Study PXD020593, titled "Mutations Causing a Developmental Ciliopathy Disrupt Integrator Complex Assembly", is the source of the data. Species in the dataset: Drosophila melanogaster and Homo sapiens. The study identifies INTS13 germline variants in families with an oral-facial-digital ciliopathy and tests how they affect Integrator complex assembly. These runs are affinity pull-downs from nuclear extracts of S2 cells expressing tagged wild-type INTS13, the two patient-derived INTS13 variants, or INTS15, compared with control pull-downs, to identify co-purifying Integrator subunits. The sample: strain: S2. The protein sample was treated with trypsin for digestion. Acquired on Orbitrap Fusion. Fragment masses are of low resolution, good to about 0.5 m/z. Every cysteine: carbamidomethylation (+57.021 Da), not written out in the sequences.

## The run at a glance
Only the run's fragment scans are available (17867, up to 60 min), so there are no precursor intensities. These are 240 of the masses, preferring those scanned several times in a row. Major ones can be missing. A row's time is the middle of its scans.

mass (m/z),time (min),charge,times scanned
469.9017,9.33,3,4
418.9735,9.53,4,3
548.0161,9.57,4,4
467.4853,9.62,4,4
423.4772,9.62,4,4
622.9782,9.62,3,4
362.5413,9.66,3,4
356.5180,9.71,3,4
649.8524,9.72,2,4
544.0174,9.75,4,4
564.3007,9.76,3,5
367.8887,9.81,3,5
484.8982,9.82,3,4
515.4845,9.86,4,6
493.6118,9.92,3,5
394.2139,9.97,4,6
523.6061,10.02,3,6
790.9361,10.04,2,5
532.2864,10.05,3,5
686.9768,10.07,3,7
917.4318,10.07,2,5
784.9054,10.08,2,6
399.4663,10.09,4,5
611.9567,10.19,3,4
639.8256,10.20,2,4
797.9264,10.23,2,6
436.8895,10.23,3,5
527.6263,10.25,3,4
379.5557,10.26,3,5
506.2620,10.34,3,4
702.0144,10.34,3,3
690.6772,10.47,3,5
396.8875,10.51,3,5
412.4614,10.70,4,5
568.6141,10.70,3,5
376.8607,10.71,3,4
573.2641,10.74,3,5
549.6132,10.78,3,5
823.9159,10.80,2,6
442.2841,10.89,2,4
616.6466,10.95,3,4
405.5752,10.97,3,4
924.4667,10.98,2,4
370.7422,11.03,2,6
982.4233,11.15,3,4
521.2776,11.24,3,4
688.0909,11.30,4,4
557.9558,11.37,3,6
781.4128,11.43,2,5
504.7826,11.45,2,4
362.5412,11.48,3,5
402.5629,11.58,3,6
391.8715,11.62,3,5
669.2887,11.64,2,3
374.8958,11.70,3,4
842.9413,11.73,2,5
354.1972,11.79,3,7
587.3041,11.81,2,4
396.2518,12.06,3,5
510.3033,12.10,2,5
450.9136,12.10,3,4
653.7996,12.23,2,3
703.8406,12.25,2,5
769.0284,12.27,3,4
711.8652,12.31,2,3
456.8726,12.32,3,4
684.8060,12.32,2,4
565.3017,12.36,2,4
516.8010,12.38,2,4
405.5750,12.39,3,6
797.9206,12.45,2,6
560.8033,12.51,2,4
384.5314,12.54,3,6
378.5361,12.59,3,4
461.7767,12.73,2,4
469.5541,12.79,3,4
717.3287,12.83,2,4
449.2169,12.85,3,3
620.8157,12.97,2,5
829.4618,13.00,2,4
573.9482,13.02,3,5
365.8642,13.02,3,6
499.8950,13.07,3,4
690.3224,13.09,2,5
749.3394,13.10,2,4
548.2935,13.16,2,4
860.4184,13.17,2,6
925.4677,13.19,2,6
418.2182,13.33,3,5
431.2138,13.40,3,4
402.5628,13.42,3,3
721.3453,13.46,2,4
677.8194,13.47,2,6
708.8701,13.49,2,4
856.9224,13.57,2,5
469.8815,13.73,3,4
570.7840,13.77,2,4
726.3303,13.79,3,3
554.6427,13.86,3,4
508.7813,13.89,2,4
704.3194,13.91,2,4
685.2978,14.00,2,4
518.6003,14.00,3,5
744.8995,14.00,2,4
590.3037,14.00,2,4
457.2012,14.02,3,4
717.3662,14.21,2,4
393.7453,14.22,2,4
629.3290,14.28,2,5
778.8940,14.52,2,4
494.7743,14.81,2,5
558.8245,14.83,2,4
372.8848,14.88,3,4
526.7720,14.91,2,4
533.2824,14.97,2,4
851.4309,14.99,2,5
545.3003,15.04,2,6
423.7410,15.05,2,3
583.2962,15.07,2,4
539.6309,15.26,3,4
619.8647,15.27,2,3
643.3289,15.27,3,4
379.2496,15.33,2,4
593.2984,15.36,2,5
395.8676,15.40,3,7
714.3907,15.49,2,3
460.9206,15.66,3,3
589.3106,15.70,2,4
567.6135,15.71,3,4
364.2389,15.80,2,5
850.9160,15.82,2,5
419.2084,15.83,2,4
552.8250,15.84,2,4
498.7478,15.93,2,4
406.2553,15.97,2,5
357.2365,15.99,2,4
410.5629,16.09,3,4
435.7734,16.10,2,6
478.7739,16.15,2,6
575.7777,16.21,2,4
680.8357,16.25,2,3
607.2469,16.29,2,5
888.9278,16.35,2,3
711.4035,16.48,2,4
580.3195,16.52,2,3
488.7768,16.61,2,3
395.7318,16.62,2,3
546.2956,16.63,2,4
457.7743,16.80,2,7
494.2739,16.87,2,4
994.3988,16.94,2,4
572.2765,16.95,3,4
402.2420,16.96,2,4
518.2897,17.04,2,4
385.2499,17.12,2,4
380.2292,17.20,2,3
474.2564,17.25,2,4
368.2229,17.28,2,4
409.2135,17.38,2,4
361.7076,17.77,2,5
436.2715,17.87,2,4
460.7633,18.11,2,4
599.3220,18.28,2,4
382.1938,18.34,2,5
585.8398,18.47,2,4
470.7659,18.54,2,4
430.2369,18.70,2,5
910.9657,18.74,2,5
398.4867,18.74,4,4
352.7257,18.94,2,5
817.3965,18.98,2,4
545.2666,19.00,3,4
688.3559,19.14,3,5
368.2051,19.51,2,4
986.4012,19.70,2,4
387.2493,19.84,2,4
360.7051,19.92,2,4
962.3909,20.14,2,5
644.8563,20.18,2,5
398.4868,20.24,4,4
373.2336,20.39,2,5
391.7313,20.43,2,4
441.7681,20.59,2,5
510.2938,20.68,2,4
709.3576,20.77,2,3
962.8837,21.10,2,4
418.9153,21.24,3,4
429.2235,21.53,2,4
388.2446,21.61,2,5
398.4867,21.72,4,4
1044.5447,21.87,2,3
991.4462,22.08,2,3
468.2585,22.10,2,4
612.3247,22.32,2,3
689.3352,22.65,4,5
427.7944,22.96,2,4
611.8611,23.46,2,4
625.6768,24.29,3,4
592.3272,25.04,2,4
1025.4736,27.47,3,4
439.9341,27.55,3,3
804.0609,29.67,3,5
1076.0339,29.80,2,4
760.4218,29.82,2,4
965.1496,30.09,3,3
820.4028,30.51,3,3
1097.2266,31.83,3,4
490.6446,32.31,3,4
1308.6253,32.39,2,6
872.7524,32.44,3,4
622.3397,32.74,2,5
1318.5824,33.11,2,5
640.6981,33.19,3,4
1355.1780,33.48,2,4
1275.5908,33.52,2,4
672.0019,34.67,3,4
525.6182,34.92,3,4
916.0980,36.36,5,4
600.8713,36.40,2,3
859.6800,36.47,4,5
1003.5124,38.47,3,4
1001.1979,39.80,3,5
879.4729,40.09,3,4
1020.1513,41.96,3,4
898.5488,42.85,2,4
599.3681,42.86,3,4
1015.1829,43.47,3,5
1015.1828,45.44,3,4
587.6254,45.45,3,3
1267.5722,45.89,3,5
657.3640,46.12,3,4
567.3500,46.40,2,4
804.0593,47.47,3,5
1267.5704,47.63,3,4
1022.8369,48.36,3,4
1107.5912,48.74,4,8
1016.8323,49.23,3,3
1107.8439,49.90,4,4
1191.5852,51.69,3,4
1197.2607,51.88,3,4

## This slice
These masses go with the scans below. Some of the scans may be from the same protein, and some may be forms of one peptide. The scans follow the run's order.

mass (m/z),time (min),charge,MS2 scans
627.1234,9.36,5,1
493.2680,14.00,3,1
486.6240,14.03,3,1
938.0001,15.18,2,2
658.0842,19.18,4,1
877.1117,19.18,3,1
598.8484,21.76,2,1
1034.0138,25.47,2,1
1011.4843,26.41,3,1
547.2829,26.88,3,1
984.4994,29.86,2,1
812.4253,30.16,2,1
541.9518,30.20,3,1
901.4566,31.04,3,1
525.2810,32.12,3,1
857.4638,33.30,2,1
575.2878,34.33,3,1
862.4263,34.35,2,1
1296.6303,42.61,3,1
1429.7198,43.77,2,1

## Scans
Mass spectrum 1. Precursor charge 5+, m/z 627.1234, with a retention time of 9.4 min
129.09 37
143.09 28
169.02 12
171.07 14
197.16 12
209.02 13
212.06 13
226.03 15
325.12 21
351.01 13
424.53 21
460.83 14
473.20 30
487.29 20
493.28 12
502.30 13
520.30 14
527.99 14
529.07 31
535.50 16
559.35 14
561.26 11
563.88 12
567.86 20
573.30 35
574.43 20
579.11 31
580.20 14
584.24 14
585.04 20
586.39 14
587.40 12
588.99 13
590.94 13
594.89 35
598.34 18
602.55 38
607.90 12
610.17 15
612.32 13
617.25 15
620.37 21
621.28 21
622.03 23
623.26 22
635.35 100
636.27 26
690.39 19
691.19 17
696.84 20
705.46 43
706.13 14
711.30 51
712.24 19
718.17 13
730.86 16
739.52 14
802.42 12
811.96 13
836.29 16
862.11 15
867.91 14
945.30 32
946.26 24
Rank 1: AVAHLSEQHPKPNPNNQPVQPHPTHQTK
Chance of being right: 90%
Assignments:
  635.35 y11²⁺
  711.30 y6
  705.46 b13²⁺
  129.09 y1-H2O
  945.30 y8
  579.11 b6 or b16³⁺
  473.20 y8²⁺
  946.26 y8 M+1
  487.29 b9²⁺
  712.24 y6 M+1
  836.29 b8
  862.11 y15²⁺
  171.07 b2
  867.91 b16²⁺
  561.26 b6-H2O

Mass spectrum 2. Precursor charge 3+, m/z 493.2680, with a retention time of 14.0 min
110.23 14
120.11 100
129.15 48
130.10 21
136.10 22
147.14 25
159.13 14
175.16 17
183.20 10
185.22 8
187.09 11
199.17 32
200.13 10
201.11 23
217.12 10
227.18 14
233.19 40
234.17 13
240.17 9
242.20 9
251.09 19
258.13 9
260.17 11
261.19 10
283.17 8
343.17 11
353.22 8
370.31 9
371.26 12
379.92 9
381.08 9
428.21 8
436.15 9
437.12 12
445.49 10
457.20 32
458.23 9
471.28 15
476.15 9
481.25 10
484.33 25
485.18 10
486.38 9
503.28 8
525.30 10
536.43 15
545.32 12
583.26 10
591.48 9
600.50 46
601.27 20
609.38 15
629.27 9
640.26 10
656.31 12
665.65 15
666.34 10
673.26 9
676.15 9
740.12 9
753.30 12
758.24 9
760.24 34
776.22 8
Rank 1: FLQQAHLDQHLK
Chance of being right: 99%
Assignments:
  120.11 immonium F
  129.15 y1-H2O
  233.19 a2
  199.17 y3²⁺
  147.14 y1
  609.38 y10²⁺
  110.23 immonium H
  371.26 b3-H2O
  545.32 y9²⁺
  753.30 y6
  260.17 y2
  481.25 y8²⁺
  640.26 y5
  525.30 y4
  666.34 b11²⁺ or y11²⁺
  242.20 y2-H2O

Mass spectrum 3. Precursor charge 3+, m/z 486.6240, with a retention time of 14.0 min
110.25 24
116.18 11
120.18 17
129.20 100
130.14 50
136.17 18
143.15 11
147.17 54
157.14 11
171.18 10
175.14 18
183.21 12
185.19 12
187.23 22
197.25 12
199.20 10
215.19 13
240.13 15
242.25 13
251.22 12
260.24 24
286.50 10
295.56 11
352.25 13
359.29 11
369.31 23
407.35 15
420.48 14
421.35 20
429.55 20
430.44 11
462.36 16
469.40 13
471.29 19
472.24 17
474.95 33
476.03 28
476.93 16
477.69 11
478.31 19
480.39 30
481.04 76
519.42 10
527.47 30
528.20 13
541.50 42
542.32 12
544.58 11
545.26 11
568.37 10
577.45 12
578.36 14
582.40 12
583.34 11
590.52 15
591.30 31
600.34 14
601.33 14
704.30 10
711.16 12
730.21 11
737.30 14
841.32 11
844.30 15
Rank 1: QQLHTLHQIVLK
Chance of being right: 99%
Assignments:
  129.20 y1-H2O or b2²⁺
  481.04 precursor-H2O³⁺
  147.17 y1
  541.50 b9-H2O²⁺
  110.25 immonium H
  260.24 y2
  369.31 y6²⁺
  240.13 b2-NH3
  600.34 y5
  352.25 b3-H2O or b6-H2O²⁺
  242.25 y2-H2O
  582.40 y5-H2O
  359.29 y3

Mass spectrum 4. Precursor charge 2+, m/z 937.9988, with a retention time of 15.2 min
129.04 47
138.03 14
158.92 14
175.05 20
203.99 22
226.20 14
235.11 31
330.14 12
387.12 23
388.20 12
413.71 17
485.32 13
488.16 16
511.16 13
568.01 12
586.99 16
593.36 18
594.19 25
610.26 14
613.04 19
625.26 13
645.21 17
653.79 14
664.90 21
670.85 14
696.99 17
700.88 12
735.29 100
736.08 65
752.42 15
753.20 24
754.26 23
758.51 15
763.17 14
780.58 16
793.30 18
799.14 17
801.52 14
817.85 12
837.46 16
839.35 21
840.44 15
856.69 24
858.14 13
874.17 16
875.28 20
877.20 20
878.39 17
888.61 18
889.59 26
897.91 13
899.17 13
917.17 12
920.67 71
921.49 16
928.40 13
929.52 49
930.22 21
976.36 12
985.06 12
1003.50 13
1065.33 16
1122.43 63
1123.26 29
Rank 1: YNKPHIGPESHLDLVR
Chance of being right: 98%
Assignments:
  735.29 b6-H2O or y13²⁺
  1122.43 y10
  1123.26 y10 M+1
  753.20 b6
  387.12 y3
  839.35 y7
  175.05 y1
  793.30 b7-NH3
  1065.33 y9
  752.42 y6

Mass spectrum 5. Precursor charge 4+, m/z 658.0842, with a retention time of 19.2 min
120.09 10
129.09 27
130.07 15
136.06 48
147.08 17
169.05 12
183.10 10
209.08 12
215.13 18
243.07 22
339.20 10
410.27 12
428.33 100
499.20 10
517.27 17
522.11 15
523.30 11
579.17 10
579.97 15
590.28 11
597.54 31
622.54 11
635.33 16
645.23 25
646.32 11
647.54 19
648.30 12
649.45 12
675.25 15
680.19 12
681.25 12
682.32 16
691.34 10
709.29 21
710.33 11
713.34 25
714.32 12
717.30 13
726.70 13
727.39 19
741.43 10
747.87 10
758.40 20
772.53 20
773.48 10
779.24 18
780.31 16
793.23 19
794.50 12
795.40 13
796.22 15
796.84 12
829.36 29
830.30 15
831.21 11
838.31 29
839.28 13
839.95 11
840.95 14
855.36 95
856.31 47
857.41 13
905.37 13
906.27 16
Rank 1: LEAHAIGKEDDDMYSVPLKEQLK
Chance of being right: 99%
Assignments:
  428.33 y7²⁺
  855.36 y7
  136.06 immonium Y
  856.31 y7 M+1
  838.31 b15²⁺
  129.09 y1-H2O
  645.23 y5
  713.34 b13²⁺
  243.07 b2
  758.40 y6
  215.13 a2
  517.27 y4
  147.08 y1
  635.33 b6
  840.95 y14²⁺
  905.37 y15²⁺
  590.28 b11²⁺
  646.32 y5 M+1
  741.43 y6-NH3
  499.20 y4-H2O

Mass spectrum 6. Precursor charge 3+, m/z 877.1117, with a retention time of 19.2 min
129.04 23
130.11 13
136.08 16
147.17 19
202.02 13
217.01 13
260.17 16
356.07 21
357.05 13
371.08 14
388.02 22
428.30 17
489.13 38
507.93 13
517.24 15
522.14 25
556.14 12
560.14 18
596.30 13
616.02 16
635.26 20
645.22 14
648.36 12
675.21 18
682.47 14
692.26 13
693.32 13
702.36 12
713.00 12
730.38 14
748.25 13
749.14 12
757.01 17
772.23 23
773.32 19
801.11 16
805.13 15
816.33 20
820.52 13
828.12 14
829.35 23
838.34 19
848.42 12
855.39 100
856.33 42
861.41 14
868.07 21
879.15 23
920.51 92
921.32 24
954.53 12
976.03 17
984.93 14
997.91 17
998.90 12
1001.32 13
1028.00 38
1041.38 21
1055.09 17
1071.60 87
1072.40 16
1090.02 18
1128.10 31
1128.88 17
Same neutral mass as scan 5, at another charge and at about the same time. Shared peaks include scan 5's b6, y1, y4, y5, y7 and y7²⁺.
Rank 1: LEAHAIGKEDDDMYSVPLKEQLK
Chance of being right: 99%
Assignments:
  855.39 y7
  856.33 y7 M+1
  522.14 b5
  129.04 y1-H2O
  829.35 b15-H2O²⁺
  388.02 y3
  1041.38 y9
  635.26 b6
  838.34 b15²⁺ or y7-NH3
  147.17 y1
  1090.02 y19²⁺
  428.30 y7²⁺
  997.91 y17²⁺
  136.08 immonium Y
  260.17 y2
  517.24 y4
  645.22 y5
  692.26 b7
  820.52 b8
  954.53 y8

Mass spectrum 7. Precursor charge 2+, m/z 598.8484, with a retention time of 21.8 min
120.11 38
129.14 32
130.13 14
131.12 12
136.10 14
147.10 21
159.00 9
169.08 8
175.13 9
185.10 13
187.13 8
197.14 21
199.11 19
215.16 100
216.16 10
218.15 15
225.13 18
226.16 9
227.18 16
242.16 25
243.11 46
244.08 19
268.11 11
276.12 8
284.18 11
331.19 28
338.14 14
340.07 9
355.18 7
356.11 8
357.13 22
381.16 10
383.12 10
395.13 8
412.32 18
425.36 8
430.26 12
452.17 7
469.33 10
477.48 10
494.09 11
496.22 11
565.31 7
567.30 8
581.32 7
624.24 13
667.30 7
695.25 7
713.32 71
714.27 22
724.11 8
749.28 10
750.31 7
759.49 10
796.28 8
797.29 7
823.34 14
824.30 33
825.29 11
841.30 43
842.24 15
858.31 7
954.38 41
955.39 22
Rank 1: EILQDPAVLAK
Chance of being right: 95%
Assignments:
  215.16 a2
  713.32 y7
  243.11 b2
  841.30 y8
  954.38 y9
  129.14 y1-H2O
  331.19 y3
  955.39 y9 M+1
  714.27 y7 M+1
  357.13 y7²⁺
  147.10 y1
  225.13 b2-H2O
  412.32 y4-H2O or y8-H2O²⁺
  842.24 y8 M+1
  218.15 y2
  338.14 b3-H2O
  430.26 y4
  749.28 b7-H2O
  356.11 b3
  695.25 y7-H2O

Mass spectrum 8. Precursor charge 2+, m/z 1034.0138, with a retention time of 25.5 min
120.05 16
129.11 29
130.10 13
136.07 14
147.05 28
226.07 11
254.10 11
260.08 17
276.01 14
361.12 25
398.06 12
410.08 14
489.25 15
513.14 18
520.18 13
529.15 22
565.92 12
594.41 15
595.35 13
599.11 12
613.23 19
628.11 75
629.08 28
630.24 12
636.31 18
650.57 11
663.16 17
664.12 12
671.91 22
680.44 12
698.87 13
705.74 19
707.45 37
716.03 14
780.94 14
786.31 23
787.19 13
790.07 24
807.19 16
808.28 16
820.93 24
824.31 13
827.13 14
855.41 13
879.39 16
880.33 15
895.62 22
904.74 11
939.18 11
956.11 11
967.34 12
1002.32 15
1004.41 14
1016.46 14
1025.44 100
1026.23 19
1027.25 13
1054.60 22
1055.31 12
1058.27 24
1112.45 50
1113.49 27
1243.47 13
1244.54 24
Rank 1: NRLEDAGATEMATAFQTLK
Chance of being right: 99%
Assignments:
  628.11 b5
  707.45 y6
  629.08 b5 M+1
  147.05 y1
  361.12 y3
  636.31 y5
  513.14 b4
  260.08 y2
  120.05 immonium F
  808.28 y7
  879.39 y8
  489.25 y4
  254.10 b2-NH3

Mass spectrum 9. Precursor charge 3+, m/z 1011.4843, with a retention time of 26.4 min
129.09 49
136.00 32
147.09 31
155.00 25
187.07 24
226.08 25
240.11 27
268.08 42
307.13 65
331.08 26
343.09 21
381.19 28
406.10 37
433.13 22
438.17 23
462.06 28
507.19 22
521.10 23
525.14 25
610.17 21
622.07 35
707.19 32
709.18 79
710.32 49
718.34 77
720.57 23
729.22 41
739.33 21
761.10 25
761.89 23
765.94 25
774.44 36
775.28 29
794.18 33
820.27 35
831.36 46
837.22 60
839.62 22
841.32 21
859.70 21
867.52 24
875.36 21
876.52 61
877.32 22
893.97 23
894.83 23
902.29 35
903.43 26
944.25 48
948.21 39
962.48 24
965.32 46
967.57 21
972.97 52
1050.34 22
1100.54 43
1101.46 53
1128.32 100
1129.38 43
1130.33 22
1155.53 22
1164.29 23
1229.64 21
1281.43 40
Rank 1: MTNDLLQQHAEPGLLGSVYQQSTDVCK
Chance of being right: 99%
Assignments:
  1128.32 y9
  709.18 y6
  718.34 b13²⁺
  307.13 y2
  876.52 y16²⁺
  837.22 y7
  944.25 b8
  831.36 b15²⁺
  965.32 y8
  1129.38 y9 M+1
  1281.43 b11
  406.10 y3
  622.07 y5
  820.27 y22³⁺
  136.00 immonium Y
  147.09 y1
  462.06 b4
  765.94 b14-H2O²⁺
  867.52 y16-H2O²⁺
  521.10 y4
  859.70 b16²⁺
  1229.64 y22²⁺
  967.57 y18-H2O²⁺ or y26³⁺

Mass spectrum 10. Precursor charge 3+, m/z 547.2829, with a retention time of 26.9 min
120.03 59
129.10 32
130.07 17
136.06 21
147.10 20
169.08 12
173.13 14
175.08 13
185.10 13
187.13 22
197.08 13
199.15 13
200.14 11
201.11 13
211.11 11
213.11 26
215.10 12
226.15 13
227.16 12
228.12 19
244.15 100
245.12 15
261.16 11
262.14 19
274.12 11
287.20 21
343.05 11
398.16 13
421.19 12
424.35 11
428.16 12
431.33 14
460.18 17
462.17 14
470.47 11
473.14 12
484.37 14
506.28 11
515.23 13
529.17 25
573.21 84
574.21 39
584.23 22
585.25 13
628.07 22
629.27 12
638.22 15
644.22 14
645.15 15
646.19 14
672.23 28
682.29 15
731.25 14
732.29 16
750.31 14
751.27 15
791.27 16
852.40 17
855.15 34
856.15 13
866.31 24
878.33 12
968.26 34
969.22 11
Rank 1: DDM[+15.9949]HILNLVLTDPK
Chance of being right: 99%
Assignments:
  244.15 y2
  573.21 y5
  574.21 y5 M+1
  968.26 b8
  855.15 b7
  129.10 y1-H2O
  672.23 y6
  628.07 b5
  287.20 y5²⁺
  147.10 y1
  460.18 y4
  856.15 b7 M+1
  428.16 b7²⁺
  969.22 b8 M+1

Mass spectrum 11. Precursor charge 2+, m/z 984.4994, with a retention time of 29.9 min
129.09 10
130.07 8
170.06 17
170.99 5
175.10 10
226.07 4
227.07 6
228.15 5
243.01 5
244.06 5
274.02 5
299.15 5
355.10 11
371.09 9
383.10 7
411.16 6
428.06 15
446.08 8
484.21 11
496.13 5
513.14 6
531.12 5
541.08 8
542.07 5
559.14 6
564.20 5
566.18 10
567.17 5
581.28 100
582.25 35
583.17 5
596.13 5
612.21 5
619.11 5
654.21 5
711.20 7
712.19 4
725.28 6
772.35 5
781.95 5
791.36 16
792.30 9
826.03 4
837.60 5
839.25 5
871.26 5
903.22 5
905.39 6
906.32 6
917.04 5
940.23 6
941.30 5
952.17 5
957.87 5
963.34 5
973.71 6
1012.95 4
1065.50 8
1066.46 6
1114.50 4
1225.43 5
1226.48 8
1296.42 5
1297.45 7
Rank 1: EMQGILACCNPIPPLVR
Chance of being right: 99%
Assignments:
  581.28 y5
  582.25 y5 M+1
  791.36 y7
  428.06 b4-H2O
  484.21 y4
  175.10 y1
  371.09 b3-H2O
  792.30 y7 M+1
  541.08 b5-H2O
  446.08 b4
  1065.50 y9
  905.39 y8
  725.28 b7-H2O
  1066.46 y9 M+1
  559.14 b5
  564.20 y5-NH3
  903.22 b8
  274.02 y2
  243.01 b2-H2O
  654.21 b6-H2O
  531.12 a5

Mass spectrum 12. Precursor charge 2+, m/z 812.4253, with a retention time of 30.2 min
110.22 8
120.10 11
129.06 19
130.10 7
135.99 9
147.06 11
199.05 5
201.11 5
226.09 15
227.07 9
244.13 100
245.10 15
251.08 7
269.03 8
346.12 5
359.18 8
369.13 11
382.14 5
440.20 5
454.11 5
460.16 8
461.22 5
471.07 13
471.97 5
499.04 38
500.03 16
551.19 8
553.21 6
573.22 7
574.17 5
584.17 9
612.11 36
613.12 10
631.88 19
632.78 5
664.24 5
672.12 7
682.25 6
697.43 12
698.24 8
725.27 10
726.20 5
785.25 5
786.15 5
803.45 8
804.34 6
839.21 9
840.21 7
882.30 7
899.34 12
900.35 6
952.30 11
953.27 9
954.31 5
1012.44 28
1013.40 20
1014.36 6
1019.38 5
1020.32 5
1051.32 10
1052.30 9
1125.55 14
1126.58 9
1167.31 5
Relative to scan 10, the neutral mass is about 15.99 Da lighter. The peaks in common include that scan's y1, y2, y4, y5 and y6. Moved by the same mass: that scan's b5 to 612.11, b7 to 839.21, b8 to 952.30.
Rank 1: DDMHILNLVLTDPK
Chance of being right: 99%
Assignments:
  244.13 y2
  499.04 b4
  612.11 b5
  1012.44 y9
  1013.40 y9 M+1
  129.06 y1-H2O
  631.88 y11²⁺
  500.03 b4 M+1
  226.09 y2-H2O
  1125.55 y10
  471.07 a4
  697.43 y12²⁺
  899.34 y8
  952.30 b8
  147.06 y1
  1051.32 b9
  725.27 b6
  613.12 b5 M+1
  839.21 b7
  1126.58 y10 M+1
  584.17 a5
  460.16 y4
  359.18 y3
  803.45 precursor-H2O²⁺
  573.22 y5
  672.12 y6
  882.30 y8-NH3
  900.35 y8 M+1
  785.25 y7
  726.20 b6 M+1

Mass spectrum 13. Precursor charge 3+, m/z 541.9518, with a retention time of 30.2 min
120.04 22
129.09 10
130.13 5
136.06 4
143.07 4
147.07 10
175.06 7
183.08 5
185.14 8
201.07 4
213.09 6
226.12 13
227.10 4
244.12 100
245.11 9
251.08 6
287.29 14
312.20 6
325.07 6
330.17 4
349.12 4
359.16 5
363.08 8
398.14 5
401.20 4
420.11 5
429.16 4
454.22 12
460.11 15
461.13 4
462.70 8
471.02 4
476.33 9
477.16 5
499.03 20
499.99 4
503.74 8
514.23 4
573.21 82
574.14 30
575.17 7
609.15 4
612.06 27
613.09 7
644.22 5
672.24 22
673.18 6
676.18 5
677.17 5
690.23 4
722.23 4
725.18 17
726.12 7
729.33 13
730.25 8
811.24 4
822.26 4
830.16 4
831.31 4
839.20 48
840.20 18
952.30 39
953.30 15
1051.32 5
The same neutral mass as scan 12, at another charge and at about the same time. The peaks in common include scan 12's b8, b9, y1, y2, y3, y4, y5 and y6.
Rank 1: DDMHILNLVLTDPK
Chance of being right: 99%
Assignments:
  244.12 y2
  573.21 y5
  839.20 b7
  952.30 b8
  574.14 y5 M+1
  612.06 b5
  672.24 y6
  499.03 b4
  840.20 b7 M+1
  725.18 b6
  460.11 y4
  953.30 b8 M+1
  287.29 y5²⁺
  226.12 y2-H2O
  147.07 y1
  363.08 b6²⁺
  726.12 b6 M+1
  613.09 b5 M+1
  673.18 y6 M+1
  359.16 y3
  1051.32 b9
  420.11 b7²⁺
  461.13 y4 M+1
  471.02 a4
  822.26 b7-NH3
  499.99 b4 M+1

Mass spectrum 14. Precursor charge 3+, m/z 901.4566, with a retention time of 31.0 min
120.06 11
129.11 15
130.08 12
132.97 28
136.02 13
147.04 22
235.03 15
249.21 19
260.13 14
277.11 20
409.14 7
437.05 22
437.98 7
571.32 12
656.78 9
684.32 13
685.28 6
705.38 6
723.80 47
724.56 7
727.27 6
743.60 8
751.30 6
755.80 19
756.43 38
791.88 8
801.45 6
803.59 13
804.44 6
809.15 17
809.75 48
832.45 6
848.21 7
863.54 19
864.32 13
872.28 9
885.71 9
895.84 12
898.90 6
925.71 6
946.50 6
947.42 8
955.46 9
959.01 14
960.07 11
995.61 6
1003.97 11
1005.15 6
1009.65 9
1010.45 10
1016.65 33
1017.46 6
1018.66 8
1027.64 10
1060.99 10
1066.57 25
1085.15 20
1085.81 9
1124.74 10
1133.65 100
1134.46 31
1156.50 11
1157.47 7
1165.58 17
Rank 1: LYCPHDFSQLEEIRDDLPTLLK
Chance of being right: 99%
Assignments:
  1133.65 y19²⁺
  809.75 y20³⁺
  723.80 y18³⁺
  756.43 y19³⁺
  1016.65 y17²⁺
  1066.57 b17²⁺
  147.04 y1
  437.05 b3
  1085.15 y18²⁺
  277.11 b2
  1165.58 b19²⁺ or y10-H2O
  129.11 y1-H2O
  260.13 y2
  959.01 y16²⁺
  684.32 y6
  136.02 immonium Y
  571.32 y5
  120.06 immonium F
  1156.50 b19-H2O²⁺
  1010.45 b16²⁺
  1124.74 y19-H2O²⁺
  656.78 y11²⁺
  885.71 y15²⁺
  437.98 b3 M+1
  409.14 a3
  685.28 y6 M+1
  751.30 b12-H2O²⁺

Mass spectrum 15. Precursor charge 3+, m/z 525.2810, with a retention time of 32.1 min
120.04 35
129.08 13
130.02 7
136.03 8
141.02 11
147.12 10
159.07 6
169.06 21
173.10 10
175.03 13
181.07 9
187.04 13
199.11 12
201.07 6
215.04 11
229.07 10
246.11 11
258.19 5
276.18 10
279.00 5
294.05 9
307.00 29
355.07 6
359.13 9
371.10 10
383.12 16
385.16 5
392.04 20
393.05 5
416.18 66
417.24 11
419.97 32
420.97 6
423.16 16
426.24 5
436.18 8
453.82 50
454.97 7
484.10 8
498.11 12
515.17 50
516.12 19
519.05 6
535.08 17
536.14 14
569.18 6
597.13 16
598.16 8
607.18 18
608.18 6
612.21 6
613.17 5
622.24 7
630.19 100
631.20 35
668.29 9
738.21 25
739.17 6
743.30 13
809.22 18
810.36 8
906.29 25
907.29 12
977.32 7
Rank 1: VDPTLAAPAMALFEK
Chance of being right: 99%
Assignments:
  453.82 y8²⁺
  120.04 immonium F
  738.21 y6
  906.29 y8
  607.18 y5
  809.22 y7
  383.12 b8²⁺
  423.16 y3
  597.13 b6
  536.14 y4
  187.04 a2
  907.29 y8 M+1
  498.11 a5
  215.04 b2
  668.29 b7
  294.05 b3-H2O
  484.10 b10²⁺
  598.16 b6 M+1
  810.36 y7 M+1
  977.32 y9
  569.18 a6
  739.17 y6 M+1
  608.18 y5 M+1

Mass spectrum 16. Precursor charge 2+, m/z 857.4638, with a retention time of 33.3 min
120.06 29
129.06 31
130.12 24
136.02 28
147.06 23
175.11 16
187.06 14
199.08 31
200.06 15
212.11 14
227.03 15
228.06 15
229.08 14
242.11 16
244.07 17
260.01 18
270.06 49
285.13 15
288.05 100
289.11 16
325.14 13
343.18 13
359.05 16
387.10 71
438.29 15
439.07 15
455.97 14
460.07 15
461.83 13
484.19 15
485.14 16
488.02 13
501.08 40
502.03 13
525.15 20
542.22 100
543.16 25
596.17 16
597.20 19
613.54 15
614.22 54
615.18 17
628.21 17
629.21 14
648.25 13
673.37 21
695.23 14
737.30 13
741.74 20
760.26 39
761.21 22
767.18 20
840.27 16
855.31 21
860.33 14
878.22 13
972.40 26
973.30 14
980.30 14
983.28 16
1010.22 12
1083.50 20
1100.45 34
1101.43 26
Rank 1: [+42.0106]-SSAVNIQIVSMPNLAK
Chance of being right: 99%
Assignments:
  542.22 y5
  288.05 b3
  387.10 b4
  614.22 b6
  270.06 b3-H2O
  501.08 b5
  760.26 y7
  1100.45 y10
  199.08 b2-H2O
  129.06 y1-H2O
  1101.43 y10 M+1
  972.40 y9
  543.16 y5 M+1
  147.06 y1
  761.21 y7 M+1
  855.31 b8
  673.37 y6
  525.15 y5-NH3
  1083.50 y10-NH3
  597.20 b6-NH3
  260.01 a3
  615.18 b6 M+1
  359.05 a4
  596.17 b6-H2O
  484.19 b5-NH3
  973.30 y9 M+1
  502.03 b5 M+1

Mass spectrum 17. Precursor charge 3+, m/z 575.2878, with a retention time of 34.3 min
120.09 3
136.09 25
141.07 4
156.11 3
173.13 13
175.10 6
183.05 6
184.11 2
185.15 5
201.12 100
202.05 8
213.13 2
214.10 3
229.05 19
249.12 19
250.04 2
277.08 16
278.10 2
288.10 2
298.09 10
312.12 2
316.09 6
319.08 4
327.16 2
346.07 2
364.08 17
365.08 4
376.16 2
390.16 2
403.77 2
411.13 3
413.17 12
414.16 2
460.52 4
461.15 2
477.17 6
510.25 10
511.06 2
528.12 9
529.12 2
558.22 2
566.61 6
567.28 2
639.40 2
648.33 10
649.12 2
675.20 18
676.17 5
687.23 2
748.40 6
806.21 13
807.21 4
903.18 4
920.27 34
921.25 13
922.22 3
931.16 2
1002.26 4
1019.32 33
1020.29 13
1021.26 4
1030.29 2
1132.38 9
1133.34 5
Rank 1: DLSLYIVNMFDTHR
Chance of being right: 99%
Assignments:
  201.12 a2
  920.27 y7
  1019.32 y8
  136.09 immonium Y
  229.05 b2
  675.20 y5
  806.21 y6
  921.25 y7 M+1
  1020.29 y8 M+1
  413.17 y3
  648.33 y10²⁺
  298.09 b3-H2O
  510.25 y8²⁺
  1132.38 y9
  528.12 y4
  316.09 b3
  748.40 y12²⁺
  566.61 y9²⁺
  175.10 y1
  1133.34 y9 M+1
  676.17 y5 M+1
  460.52 y7²⁺
  807.21 y6 M+1
  411.13 b4-H2O
  120.09 immonium F
  529.12 y4 M+1
  312.12 y2
  288.10 a3
  414.16 y3 M+1

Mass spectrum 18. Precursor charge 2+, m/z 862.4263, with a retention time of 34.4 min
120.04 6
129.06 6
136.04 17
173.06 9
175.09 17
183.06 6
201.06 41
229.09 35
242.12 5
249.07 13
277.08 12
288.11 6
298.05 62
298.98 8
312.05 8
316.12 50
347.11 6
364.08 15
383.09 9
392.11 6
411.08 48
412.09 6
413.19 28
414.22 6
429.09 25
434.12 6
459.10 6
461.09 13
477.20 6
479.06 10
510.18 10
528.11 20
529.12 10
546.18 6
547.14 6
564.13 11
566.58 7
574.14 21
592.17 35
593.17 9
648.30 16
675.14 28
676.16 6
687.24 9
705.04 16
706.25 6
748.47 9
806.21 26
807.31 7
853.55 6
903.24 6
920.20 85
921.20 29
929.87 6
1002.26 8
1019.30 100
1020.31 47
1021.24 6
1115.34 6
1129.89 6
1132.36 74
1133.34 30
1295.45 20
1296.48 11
The same neutral mass as scan 17, in a different charge state and at about the same time. Recurring here: scan 17's y5, y6, y7, y8, y9, y9²⁺, y10²⁺ and y12²⁺.
Rank 1: DLSLYIVNMFDTHR
Chance of being right: 99%
Assignments:
  1019.30 y8
  920.20 y7
  1132.36 y9
  298.05 b3-H2O
  316.12 b3
  411.08 b4-H2O
  1020.31 y8 M+1
  201.06 a2
  229.09 b2
  592.17 b5
  1133.34 y9 M+1
  921.20 y7 M+1
  413.19 y3
  675.14 y5
  806.21 y6
  429.09 b4
  574.14 b5-H2O
  1295.45 y10
  528.11 y4
  136.04 immonium Y
  175.09 y1
  705.04 b6 or y11²⁺
  648.30 y10²⁺
  461.09 y7²⁺
  564.13 a5
  1296.48 y10 M+1
  510.18 y8²⁺ or y4-H2O
  687.24 b6-H2O
  748.47 y12²⁺
  593.17 b5 M+1
  1002.26 y8-NH3
  312.05 y2
  807.31 y6 M+1
  566.58 y9²⁺
  676.16 y5 M+1
  120.04 immonium F
  414.22 y3 M+1
  288.11 a3
  903.24 y7-NH3
  1115.34 y9-NH3
  412.09 b4-H2O M+1

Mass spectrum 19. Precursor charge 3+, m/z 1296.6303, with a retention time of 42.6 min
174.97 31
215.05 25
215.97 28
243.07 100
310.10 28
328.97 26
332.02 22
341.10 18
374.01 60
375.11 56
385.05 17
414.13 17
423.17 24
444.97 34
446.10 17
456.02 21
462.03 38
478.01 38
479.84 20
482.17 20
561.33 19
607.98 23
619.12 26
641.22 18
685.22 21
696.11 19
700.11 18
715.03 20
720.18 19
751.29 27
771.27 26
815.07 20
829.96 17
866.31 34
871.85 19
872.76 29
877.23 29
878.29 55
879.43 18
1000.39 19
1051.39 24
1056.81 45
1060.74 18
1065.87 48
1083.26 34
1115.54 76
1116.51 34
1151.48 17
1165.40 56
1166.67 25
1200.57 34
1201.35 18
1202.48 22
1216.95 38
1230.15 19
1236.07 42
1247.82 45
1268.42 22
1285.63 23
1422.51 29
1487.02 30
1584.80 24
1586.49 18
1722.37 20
Rank 1: IEMACDPTQSADVAAVVMQEGLAHVCLITASMTLVR
Chance of being right: 90%
Assignments:
  243.07 b2
  1115.54 y20²⁺
  374.01 b3
  878.29 y8
  1065.87 y19²⁺
  1236.07 y23²⁺
  444.97 b4
  1200.57 y22²⁺
  174.97 y1
  310.10 y5²⁺
  619.12 y5
  215.05 a2
  1584.80 y30²⁺
  1285.63 y24²⁺
  1722.37 y32²⁺
  720.18 b6
  1000.39 y18²⁺ or b19-H2O²⁺
  879.43 y8 M+1

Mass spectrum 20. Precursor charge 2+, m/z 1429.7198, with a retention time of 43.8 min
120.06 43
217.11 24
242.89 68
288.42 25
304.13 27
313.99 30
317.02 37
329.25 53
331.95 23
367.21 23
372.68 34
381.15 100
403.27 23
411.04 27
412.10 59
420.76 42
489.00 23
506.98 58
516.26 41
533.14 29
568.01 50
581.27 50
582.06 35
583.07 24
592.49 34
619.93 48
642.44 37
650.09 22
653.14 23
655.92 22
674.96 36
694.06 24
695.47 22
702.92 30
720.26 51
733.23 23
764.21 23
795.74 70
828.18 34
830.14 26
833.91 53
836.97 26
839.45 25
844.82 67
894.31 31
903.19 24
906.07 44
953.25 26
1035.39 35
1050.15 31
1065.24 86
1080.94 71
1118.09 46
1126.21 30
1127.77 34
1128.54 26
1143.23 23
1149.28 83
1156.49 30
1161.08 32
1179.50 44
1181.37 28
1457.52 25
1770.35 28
Rank 1: TFEEIVLEQNSIYIEGVEALAESFK
Chance of being right: 90%
Assignments:
  381.15 y3
  581.27 y5
  1179.50 y11
  120.06 immonium F
  894.31 y8
  489.00 b4-H2O

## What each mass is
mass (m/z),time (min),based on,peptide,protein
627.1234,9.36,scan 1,AVAHLSEQHPKPNPNNQPVQPHPTHQTK,Tailor
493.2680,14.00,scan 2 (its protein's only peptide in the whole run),FLQQAHLDQHLK,IP01388p (Q9W4F9) (rests on one peptide)
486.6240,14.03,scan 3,QQLHTLHQIVLK,Rrp6
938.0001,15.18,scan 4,YNKPHIGPESHLDLVR,Rrp6
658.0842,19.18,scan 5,LEAHAIGKEDDDMYSVPLKEQLK,Rrp6
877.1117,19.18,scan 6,LEAHAIGKEDDDMYSVPLKEQLK,Rrp6
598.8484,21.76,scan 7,EILQDPAVLAK,pelo
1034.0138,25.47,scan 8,NRLEDAGATEMATAFQTLK,RanGAP
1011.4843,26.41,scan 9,MTNDLLQQHAEPGLLGSVYQQSTDVCK,Rrp6
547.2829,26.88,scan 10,DDM[+15.9949]HILNLVLTDPK,Rrp6
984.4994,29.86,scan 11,EMQGILACCNPIPPLVR,Rrp6
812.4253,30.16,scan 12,DDMHILNLVLTDPK,Rrp6
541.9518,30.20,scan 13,DDMHILNLVLTDPK,Rrp6
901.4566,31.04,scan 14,LYCPHDFSQLEEIRDDLPTLLK,Rrp6
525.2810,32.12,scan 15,VDPTLAAPAMALFEK,Rrp6
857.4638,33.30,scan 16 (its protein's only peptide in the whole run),[+42.0106]-SSAVNIQIVSMPNLAK,tth (rests on one peptide)
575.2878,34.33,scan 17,DLSLYIVNMFDTHR,Rrp6
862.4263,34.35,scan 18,DLSLYIVNMFDTHR,Rrp6
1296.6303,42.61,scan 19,IEMACDPTQSADVAAVVMQEGLAHVCLITASMTLVR,pelo
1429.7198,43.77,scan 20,TFEEIVLEQNSIYIEGVEALAESFK,RanGAP

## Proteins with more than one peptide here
- Scans 3, 4, 5, 6, 9, 10, 11, 12, 13, 14, 15, 17 and 18: 9 peptides of Exosome complex component 10 homolog (Rrp6, Q9VFF3). These scans cover residues 330-343, 361-374, 434-460, 463-478, 529-557, 589-610, 629-643 and 712-734 of its 900 residues.
- Scans 7 and 19: 2 peptides of Protein pelota (pelo, P48612). These scans cover residues 125-160 and 255-265 of its 395 residues.
- Scans 8 and 20: 2 peptides of Ran GTPase-activating protein (RanGAP, Q9VIW3). These scans cover residues 186-229 of its 596 residues.